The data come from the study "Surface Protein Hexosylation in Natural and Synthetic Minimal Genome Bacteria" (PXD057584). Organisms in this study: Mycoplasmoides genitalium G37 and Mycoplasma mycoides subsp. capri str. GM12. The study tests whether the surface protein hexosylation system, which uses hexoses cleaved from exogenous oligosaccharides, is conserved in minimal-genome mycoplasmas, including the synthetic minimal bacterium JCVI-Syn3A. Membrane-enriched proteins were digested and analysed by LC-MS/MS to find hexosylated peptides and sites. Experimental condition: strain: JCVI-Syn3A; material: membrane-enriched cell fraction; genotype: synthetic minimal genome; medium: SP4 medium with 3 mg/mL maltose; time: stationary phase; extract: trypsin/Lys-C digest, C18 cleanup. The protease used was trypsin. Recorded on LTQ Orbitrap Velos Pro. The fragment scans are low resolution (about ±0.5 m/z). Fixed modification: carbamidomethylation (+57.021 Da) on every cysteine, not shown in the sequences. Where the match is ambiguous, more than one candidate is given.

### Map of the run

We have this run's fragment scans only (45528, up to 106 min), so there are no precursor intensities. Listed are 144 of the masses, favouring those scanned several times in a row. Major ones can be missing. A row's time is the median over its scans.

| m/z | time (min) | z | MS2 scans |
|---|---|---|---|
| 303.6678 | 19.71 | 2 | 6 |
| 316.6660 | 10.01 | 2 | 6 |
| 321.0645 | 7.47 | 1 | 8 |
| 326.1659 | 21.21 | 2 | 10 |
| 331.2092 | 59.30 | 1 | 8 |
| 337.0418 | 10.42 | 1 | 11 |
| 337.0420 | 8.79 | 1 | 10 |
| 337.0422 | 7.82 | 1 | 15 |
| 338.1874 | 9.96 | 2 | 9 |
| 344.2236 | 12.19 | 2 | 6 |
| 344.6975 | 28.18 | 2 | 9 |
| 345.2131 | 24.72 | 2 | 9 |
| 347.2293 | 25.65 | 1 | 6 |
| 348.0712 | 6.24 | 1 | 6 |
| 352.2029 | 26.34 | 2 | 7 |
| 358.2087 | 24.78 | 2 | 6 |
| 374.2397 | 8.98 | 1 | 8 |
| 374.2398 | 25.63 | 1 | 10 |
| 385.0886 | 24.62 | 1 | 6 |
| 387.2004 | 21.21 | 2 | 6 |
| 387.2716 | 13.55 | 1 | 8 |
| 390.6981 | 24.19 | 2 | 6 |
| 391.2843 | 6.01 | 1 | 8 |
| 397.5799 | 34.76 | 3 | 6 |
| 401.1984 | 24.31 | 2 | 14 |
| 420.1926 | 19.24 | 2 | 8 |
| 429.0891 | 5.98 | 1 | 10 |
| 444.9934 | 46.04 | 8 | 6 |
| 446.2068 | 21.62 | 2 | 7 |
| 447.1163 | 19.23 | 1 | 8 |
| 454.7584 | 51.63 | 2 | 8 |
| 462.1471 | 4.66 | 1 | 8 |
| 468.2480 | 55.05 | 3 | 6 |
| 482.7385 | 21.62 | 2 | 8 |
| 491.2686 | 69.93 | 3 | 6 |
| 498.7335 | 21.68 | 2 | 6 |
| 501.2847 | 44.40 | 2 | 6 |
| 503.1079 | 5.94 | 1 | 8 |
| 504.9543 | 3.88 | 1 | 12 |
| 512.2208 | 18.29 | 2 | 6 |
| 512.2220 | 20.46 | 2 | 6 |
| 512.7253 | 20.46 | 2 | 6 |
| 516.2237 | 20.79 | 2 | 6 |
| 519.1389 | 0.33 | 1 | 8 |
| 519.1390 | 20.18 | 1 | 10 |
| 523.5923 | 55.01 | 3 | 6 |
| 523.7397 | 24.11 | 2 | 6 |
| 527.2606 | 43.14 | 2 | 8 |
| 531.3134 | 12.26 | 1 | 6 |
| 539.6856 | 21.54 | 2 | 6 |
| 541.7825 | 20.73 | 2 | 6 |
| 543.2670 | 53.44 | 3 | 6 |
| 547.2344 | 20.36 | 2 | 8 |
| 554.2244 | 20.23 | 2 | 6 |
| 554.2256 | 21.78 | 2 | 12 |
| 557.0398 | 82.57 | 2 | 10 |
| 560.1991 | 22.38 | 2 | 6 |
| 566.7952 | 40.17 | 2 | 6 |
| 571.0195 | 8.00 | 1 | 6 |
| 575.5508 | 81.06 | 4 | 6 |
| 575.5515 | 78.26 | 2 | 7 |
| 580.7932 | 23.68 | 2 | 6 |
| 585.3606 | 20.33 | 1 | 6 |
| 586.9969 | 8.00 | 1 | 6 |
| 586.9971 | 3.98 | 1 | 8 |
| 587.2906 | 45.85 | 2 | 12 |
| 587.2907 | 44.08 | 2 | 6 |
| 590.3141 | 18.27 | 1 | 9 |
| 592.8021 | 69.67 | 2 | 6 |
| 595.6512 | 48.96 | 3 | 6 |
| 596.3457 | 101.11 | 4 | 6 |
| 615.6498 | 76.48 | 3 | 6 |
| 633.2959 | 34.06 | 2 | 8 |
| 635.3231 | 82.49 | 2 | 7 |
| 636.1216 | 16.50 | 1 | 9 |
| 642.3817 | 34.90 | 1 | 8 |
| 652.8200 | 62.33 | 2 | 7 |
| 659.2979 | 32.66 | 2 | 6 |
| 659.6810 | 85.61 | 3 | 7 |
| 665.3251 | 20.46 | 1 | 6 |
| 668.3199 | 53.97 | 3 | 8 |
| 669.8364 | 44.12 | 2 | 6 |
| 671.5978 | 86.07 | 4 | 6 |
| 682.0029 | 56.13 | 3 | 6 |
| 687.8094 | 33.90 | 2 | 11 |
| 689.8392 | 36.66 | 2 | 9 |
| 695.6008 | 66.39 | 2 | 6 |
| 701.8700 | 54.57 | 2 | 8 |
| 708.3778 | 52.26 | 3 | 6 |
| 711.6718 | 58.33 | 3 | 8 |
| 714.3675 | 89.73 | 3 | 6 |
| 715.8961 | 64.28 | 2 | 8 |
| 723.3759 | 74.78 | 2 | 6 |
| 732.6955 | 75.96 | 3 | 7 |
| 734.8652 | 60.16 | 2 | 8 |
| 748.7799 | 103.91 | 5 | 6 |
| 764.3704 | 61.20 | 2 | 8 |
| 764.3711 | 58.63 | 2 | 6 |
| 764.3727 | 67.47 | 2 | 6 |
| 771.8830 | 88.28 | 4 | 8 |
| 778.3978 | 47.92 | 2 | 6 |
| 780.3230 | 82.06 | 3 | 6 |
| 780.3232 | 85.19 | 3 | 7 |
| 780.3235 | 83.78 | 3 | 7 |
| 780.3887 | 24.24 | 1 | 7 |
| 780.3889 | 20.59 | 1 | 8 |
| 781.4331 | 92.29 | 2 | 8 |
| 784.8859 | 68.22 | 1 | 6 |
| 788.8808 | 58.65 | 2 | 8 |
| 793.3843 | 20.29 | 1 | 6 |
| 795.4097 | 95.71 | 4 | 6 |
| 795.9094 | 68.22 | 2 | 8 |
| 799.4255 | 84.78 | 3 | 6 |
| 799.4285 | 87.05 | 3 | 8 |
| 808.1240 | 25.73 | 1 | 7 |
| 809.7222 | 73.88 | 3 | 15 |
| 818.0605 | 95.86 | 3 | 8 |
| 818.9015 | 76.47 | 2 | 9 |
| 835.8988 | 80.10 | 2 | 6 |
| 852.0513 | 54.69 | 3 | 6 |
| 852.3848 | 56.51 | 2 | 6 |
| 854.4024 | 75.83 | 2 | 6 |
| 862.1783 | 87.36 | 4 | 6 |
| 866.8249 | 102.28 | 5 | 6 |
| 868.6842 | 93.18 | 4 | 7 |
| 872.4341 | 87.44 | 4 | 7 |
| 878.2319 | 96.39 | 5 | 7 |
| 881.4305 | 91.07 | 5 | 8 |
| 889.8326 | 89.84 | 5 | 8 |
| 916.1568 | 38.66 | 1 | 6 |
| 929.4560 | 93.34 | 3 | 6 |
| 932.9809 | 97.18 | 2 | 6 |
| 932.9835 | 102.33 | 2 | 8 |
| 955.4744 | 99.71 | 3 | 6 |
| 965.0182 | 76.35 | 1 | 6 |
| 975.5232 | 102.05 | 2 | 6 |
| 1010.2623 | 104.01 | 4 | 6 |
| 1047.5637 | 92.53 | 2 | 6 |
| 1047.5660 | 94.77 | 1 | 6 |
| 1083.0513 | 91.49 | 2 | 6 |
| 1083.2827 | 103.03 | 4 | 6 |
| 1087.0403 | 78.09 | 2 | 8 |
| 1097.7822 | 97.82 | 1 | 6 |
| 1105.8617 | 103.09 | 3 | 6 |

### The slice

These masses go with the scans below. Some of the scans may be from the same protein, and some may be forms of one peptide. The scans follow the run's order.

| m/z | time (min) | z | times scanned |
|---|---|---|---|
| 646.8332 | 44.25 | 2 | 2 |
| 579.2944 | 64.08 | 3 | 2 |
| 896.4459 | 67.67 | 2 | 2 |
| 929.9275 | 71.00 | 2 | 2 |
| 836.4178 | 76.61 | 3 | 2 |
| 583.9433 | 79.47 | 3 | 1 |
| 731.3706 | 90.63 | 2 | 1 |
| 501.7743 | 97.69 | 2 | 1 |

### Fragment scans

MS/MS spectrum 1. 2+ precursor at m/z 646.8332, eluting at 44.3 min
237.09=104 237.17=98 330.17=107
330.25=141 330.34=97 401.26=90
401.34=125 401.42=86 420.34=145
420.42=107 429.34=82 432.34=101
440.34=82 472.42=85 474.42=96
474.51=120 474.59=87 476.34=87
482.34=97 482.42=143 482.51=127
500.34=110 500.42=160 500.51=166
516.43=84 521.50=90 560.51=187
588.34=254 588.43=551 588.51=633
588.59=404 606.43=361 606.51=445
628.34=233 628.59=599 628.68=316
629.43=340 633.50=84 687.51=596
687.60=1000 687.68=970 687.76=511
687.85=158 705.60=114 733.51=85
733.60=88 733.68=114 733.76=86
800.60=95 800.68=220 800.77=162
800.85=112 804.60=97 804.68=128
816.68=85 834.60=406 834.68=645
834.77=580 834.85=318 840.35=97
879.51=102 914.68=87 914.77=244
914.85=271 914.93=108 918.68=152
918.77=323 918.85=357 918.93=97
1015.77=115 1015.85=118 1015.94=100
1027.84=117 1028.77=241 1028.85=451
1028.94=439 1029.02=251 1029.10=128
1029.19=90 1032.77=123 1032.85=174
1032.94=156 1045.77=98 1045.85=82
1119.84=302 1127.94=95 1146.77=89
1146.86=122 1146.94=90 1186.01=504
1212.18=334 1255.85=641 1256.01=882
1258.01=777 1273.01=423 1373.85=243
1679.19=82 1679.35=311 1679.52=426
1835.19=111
Sequence: TYNNIVNNVNK
Confidence: 0.90
Peak labels:
237.17 → a2
474.51 → y4
476.34 → b4-NH3
588.51 → y5
606.51 → b5
687.60 → y6
705.60 → b6
800.68 → y7
914.85 → y8
1015.77 → b9-NH3
1028.85 → y9
1032.85 → b9
1146.86 → b10

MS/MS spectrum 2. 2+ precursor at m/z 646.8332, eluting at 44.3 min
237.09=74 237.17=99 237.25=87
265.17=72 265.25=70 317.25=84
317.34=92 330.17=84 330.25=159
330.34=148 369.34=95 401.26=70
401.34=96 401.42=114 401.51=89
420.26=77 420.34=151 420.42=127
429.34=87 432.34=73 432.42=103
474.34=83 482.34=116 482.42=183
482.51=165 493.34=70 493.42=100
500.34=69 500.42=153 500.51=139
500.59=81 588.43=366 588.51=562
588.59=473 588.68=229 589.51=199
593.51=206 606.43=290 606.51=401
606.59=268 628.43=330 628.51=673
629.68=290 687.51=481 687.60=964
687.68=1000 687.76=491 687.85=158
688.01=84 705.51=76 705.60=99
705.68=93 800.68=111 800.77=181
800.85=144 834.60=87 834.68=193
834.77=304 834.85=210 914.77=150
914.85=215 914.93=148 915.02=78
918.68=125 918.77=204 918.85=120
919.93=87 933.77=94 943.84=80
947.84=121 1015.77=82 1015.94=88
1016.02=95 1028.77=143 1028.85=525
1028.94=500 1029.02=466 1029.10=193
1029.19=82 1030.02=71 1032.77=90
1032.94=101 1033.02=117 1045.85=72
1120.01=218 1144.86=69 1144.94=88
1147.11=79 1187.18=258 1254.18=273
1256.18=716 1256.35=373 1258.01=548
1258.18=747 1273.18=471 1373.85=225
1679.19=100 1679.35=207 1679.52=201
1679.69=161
Same precursor as scan 1 and at about the same time. Recurring here: scan 1's b6, b9, y4, y5, y6, y7, y8 and y9.
Sequence: TYNNIVNNVNK
Confidence: 0.90
Peak labels:
237.25 → a2
265.17 → b2
474.34 → y4
493.42 → b4
588.51 → y5
606.51 → b5
687.68 → y6
705.60 → b6
800.77 → y7
914.85 → y8
933.77 → b8
1015.77 → b9-NH3
1028.85 → y9
1032.94 → b9

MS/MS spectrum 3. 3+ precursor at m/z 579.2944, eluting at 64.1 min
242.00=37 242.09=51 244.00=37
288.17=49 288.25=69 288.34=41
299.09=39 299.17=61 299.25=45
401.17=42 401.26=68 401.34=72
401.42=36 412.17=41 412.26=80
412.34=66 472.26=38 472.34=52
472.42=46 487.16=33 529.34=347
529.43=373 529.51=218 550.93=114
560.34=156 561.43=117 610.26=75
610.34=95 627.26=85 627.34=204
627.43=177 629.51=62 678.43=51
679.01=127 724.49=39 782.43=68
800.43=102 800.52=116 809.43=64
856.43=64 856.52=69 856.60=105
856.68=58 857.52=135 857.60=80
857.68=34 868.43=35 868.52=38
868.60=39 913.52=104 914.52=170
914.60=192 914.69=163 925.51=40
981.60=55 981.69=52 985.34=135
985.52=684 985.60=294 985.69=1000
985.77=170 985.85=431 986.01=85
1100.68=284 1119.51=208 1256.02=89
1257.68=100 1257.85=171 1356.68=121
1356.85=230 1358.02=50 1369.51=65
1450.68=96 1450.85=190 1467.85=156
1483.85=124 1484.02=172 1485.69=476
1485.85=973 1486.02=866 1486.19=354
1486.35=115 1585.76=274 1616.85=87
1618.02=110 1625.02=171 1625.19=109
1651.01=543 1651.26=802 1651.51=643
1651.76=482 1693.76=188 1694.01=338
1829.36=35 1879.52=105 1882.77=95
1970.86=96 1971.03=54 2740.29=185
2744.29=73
Sequence: not identified

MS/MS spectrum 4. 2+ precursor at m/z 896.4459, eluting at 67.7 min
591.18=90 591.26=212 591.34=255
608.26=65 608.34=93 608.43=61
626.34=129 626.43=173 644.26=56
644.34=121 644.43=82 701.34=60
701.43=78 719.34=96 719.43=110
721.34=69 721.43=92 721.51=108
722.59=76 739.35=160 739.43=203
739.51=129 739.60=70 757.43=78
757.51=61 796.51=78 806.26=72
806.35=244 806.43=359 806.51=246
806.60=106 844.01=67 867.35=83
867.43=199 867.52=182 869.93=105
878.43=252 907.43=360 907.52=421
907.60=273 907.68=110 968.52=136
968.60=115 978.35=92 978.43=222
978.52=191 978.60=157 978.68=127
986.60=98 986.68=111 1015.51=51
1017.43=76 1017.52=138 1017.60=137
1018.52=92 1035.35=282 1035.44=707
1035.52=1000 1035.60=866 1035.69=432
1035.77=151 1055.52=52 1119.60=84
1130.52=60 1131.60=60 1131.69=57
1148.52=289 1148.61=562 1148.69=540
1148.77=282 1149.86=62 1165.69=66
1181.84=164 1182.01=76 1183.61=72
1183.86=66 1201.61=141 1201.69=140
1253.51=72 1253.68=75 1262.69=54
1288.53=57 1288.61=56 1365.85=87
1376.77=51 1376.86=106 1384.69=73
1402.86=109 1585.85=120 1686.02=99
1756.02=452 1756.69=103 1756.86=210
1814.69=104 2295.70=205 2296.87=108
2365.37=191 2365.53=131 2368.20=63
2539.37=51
Sequence: STINDILGATSQSNTNR
Confidence: 0.99
Peak labels:
591.34 → y5
626.43 → b6-H2O
644.34 → b6
701.43 → y6-H2O
719.43 → y6
739.43 → b7-H2O
757.43 → b7
796.51 → b8-H2O
806.43 → y7
844.01 → y16-H2O++
867.43 → b9-H2O
907.52 → y8
968.52 → b10-H2O
978.43 → y9
986.68 → b10
1017.52 → y10-H2O
1035.52 → y10
1055.52 → b11-H2O
1130.52 → y11-H2O
1131.60 → y11-NH3
1148.61 → y11
1183.61 → b12-H2O
1201.61 → b12
1288.53 → b13
1376.86 → y13
1384.69 → b14-H2O
1402.86 → b14
1585.85 → y15-H2O

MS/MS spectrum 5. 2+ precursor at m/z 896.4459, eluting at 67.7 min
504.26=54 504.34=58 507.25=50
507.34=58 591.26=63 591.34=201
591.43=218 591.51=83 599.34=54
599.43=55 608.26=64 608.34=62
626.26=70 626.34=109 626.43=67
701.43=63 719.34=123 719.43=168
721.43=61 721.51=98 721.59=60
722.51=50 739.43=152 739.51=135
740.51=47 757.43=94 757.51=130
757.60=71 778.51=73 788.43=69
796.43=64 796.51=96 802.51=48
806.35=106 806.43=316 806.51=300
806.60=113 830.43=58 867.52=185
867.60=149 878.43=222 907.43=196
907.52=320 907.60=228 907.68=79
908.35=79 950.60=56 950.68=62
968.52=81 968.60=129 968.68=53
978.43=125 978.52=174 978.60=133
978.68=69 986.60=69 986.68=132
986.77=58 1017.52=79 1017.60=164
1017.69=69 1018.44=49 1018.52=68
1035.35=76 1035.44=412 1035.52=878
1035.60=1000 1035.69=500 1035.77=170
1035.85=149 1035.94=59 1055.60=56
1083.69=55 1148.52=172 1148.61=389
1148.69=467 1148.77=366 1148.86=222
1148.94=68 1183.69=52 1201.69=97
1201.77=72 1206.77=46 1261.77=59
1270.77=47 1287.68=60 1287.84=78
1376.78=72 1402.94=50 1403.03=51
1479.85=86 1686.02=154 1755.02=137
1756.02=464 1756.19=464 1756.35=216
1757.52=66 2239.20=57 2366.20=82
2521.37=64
The same precursor as scan 4 and at about the same time. Shared peaks include scan 4's y5, y6, y7, y8, y9, y10, y11 and y13.
Sequence: STINDILGATSQSNTNR
Confidence: 0.99
Peak labels:
504.34 → y4
591.43 → y5
626.34 → b6-H2O
701.43 → y6-H2O
719.43 → y6
739.43 → b7-H2O
757.51 → b7
788.43 → y7-H2O
796.51 → b8-H2O
802.51 → y15++
806.43 → y7
867.52 → b9-H2O
907.52 → y8
968.60 → b10-H2O
978.52 → y9
986.68 → b10
1017.60 → y10-H2O
1035.60 → y10
1055.60 → b11-H2O
1148.69 → y11
1183.69 → b12-H2O
1201.69 → b12
1261.77 → y12
1270.77 → b13-H2O
1376.78 → y13
1402.94 → b14

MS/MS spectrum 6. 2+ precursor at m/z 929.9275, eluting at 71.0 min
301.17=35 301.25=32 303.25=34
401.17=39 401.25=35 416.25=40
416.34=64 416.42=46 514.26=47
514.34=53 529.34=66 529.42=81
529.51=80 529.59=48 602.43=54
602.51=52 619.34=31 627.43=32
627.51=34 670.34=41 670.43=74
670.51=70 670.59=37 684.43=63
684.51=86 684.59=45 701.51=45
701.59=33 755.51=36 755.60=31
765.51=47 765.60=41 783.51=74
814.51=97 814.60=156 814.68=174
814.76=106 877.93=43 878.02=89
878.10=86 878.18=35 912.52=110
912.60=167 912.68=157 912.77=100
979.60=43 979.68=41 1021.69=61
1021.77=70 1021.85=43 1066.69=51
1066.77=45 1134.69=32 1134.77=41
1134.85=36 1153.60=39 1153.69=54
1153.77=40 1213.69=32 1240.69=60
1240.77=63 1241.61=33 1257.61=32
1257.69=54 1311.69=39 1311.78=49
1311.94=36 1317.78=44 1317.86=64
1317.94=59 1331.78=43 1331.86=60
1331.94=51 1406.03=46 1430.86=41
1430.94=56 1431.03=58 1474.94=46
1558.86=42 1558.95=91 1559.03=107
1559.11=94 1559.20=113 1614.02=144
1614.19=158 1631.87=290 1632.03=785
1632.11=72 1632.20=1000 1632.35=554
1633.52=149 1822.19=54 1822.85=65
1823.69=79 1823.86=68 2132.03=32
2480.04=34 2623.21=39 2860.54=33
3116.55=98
Sequence: DPTAYASSSYDVNPFPK
Confidence: 0.90
Peak labels:
602.43 → y5
619.34 → b6
684.51 → y6-NH3
701.51 → y6
814.76 → y15-H2O++
979.60 → y8
1066.69 → y9
1153.69 → y10
1240.77 → y11
1241.61 → y11 isotope
1257.69 → b12
1311.78 → y12

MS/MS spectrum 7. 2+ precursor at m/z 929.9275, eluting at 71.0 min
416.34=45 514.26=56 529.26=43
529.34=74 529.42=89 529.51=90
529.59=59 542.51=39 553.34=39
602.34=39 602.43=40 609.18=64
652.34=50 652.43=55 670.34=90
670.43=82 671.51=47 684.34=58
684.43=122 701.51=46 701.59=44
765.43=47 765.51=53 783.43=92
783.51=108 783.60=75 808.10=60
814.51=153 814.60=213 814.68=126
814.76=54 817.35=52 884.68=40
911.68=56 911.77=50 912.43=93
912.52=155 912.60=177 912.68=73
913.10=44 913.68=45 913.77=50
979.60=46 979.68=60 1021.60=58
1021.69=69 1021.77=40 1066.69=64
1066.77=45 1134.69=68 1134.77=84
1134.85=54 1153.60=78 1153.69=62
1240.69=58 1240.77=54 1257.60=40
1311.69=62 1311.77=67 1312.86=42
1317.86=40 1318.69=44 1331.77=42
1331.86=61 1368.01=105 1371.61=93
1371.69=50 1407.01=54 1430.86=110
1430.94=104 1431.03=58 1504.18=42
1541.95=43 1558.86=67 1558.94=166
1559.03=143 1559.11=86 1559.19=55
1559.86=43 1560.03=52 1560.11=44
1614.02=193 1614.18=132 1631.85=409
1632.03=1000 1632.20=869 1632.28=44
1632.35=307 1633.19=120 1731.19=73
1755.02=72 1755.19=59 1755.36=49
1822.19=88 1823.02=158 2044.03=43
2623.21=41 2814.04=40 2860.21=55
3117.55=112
The same precursor as scan 6 and at about the same time. Shared peaks include scan 6's b12, y5, y6, y8, y9, y10, y11 and y12.
Sequence: DPTAYASSSYDVNPFPK
Confidence: 0.90
Peak labels:
602.43 → y5
684.43 → y6-NH3
701.51 → y6
765.43 → a8
979.68 → y8
1066.69 → y9
1153.60 → y10
1240.69 → y11
1257.60 → b12
1311.77 → y12
1312.86 → y12 isotope
1371.61 → b13

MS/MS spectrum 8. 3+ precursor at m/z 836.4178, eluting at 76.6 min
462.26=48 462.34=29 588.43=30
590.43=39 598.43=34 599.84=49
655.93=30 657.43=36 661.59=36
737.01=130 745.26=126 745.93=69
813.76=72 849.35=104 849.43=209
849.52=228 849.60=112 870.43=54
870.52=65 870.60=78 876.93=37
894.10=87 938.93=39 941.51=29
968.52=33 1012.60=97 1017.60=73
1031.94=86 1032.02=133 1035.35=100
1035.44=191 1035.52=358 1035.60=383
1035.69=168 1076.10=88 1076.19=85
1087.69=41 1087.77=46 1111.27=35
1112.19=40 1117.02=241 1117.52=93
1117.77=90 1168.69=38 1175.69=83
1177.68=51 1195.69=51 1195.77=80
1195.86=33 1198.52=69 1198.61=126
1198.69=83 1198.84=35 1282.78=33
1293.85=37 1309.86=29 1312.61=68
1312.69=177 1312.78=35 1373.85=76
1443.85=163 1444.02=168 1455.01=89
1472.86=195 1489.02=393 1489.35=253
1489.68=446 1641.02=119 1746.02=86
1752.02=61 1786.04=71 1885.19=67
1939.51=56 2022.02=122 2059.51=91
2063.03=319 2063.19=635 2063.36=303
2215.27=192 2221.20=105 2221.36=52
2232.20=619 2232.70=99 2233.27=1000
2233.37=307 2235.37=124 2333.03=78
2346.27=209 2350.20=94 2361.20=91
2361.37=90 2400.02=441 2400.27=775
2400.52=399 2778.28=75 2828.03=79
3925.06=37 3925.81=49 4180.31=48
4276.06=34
Sequence: GVSNSPLTKPTINYWSGQDSLDK
Confidence: 0.90
Peak labels:
462.26 → y4
598.43 → b12++
599.84 → y10++
737.01 → b14++
745.26 → y7-NH3
849.52 → y8
876.93 → y15++
1017.60 → y9-H2O
1032.02 → y18++
1035.60 → y9
1177.68 → b12-H2O
1195.77 → b12
1198.61 → y10
1309.86 → b13
1312.69 → y11
1455.01 → b14-H2O
1472.86 → b14
1641.02 → b15-H2O
1746.02 → b16
1752.02 → y15
1786.04 → b17-NH3
2063.19 → y18
2361.20 → b22

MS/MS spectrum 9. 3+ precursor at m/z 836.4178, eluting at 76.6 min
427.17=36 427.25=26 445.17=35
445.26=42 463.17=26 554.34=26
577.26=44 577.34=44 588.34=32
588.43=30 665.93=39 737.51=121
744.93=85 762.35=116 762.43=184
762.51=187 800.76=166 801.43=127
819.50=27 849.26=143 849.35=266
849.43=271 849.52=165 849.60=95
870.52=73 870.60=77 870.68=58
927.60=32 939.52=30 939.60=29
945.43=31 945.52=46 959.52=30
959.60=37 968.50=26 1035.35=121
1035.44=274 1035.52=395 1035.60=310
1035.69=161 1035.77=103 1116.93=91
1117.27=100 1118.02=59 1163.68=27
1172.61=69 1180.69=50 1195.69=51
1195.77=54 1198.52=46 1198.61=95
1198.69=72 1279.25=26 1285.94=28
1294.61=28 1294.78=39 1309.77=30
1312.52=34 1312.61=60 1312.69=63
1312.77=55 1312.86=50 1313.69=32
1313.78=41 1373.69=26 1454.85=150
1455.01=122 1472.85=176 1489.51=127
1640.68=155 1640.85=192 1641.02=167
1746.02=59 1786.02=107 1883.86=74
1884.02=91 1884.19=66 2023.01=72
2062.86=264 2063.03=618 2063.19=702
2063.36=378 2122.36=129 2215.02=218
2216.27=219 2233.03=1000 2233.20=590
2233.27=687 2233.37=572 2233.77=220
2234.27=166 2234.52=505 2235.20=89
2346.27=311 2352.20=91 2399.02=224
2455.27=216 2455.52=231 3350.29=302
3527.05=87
Same precursor as scan 8 and at about the same time. The peaks in common include scan 8's b13, b14, b16, y8, y9, y10, y11 and y18.
Sequence: GVSNSPLTKPTINYWSGQDSLDK
Confidence: 0.90
Peak labels:
427.17 → b5-H2O
445.26 → b5
577.26 → y5
762.51 → y7
849.43 → y8
1035.52 → y9
1180.69 → y10-H2O
1195.77 → b12
1198.61 → y10
1294.61 → y11-H2O
1309.77 → b13
1312.69 → y11
1454.85 → b14-H2O
1472.85 → b14
1640.85 → b15-H2O
1746.02 → b16
2063.19 → y18

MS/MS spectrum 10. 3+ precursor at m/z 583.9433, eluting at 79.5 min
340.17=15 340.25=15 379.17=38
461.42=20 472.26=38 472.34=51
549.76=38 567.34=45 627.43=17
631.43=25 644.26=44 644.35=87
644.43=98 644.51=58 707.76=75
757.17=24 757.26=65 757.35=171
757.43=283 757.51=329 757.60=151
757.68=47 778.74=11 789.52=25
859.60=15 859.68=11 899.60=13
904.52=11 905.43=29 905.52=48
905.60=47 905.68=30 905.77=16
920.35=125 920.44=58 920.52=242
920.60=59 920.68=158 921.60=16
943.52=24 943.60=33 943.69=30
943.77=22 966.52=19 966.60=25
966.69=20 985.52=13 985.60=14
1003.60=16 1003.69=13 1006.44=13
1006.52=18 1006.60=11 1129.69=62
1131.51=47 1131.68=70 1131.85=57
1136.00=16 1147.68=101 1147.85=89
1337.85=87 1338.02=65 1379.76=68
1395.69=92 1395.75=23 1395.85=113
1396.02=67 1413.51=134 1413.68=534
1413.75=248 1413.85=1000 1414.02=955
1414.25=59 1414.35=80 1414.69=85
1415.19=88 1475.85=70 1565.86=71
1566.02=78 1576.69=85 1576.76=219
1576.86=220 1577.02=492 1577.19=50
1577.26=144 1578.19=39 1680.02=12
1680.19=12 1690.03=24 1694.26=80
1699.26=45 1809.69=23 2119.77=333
Sequence: no peptide assigned

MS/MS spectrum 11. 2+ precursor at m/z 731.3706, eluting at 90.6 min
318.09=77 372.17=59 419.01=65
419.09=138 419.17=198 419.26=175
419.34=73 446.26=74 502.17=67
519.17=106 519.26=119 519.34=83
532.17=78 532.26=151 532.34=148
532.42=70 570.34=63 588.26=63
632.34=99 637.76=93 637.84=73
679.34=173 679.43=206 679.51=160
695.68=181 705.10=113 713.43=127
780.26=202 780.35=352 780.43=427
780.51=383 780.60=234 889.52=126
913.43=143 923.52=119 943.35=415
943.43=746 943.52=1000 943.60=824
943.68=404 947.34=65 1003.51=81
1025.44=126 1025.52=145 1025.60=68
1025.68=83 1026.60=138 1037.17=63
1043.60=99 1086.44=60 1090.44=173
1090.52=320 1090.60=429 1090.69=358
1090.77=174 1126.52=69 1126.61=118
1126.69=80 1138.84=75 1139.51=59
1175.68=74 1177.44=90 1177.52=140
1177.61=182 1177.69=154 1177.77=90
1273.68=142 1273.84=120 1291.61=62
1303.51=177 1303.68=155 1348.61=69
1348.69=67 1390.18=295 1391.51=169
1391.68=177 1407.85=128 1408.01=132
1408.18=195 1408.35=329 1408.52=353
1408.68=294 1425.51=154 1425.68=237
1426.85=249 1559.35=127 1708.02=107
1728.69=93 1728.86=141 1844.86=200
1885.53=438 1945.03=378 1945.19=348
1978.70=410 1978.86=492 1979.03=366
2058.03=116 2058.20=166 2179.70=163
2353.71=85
Sequence: IGNSFYTFLTGNK
Confidence: 0.90
Peak labels:
318.09 → y3
372.17 → b4
419.17 → y4
502.17 → b5-NH3
519.26 → b5
532.26 → y5
679.43 → y6
780.43 → y7
913.43 → b8-NH3
943.52 → y8
1025.52 → b9-H2O
1043.60 → b9
1090.60 → y9
1126.61 → b10-H2O
1177.61 → y10
1273.68 → y11-H2O
1291.61 → y11
1348.61 → y12

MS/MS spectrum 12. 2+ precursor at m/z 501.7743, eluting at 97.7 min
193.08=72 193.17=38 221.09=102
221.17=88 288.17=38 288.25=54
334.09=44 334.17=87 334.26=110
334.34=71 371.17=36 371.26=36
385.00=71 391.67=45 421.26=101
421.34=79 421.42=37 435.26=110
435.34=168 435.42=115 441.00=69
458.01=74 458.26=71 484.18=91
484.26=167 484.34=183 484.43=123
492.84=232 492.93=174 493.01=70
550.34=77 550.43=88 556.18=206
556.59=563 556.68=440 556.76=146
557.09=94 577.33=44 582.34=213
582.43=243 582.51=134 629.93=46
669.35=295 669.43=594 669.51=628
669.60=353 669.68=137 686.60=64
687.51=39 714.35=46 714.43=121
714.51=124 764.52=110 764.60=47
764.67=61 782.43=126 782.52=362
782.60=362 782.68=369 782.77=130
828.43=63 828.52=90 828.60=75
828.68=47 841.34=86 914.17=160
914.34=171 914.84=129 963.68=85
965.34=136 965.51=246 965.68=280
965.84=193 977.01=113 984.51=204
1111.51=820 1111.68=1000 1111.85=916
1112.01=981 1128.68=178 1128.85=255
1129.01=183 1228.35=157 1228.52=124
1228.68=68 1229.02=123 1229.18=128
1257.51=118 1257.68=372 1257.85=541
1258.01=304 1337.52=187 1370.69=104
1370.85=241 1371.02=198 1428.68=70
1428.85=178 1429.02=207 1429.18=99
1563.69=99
Sequence: GYLSFFLR
Confidence: 0.90
Peak labels:
193.08 → a2
221.09 → b2
288.25 → y2
334.26 → b3
391.67 → y6++
421.26 → b4
435.34 → y3
492.84 → precursor-H2O++
550.43 → b5-H2O
582.43 → y4
669.51 → y5
764.52 → y6-H2O
782.68 → y6
828.52 → b7

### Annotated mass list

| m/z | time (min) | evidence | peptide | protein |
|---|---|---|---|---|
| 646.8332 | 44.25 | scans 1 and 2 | TYNNIVNNVNK | FtsX-like permease family protein (A0AAE2EHA9) |
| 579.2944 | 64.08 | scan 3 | not assigned | - |
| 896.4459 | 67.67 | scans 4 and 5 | STINDILGATSQSNTNR | FtsX-like permease family protein (A0AAE2EHA9) |
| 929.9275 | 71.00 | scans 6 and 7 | DPTAYASSSYDVNPFPK | FtsX-like permease family protein (A0AAE2EHA9) |
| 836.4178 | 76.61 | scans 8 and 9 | GVSNSPLTKPTINYWSGQDSLDK | FtsX-like permease family protein (A0AAE2EHA9) |
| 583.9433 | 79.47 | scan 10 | not assigned | - |
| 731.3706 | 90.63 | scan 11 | IGNSFYTFLTGNK | FtsX-like permease family protein (A0AAE2EHA9) |
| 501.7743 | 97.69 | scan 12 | GYLSFFLR | FtsX-like permease family protein (A0AAE2EHA9) |

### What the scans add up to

- Scans 1, 2, 4, 5, 6, 7, 8, 9, 11 and 12: 6 peptides of FtsX-like permease family protein (TS59_0506, A0AAE2EHA9, Mycoplasma mycoides). These scans cover residues 52-62, 281-293, 551-567, 571-578, 859-881 and 898-914 of its 1754 residues.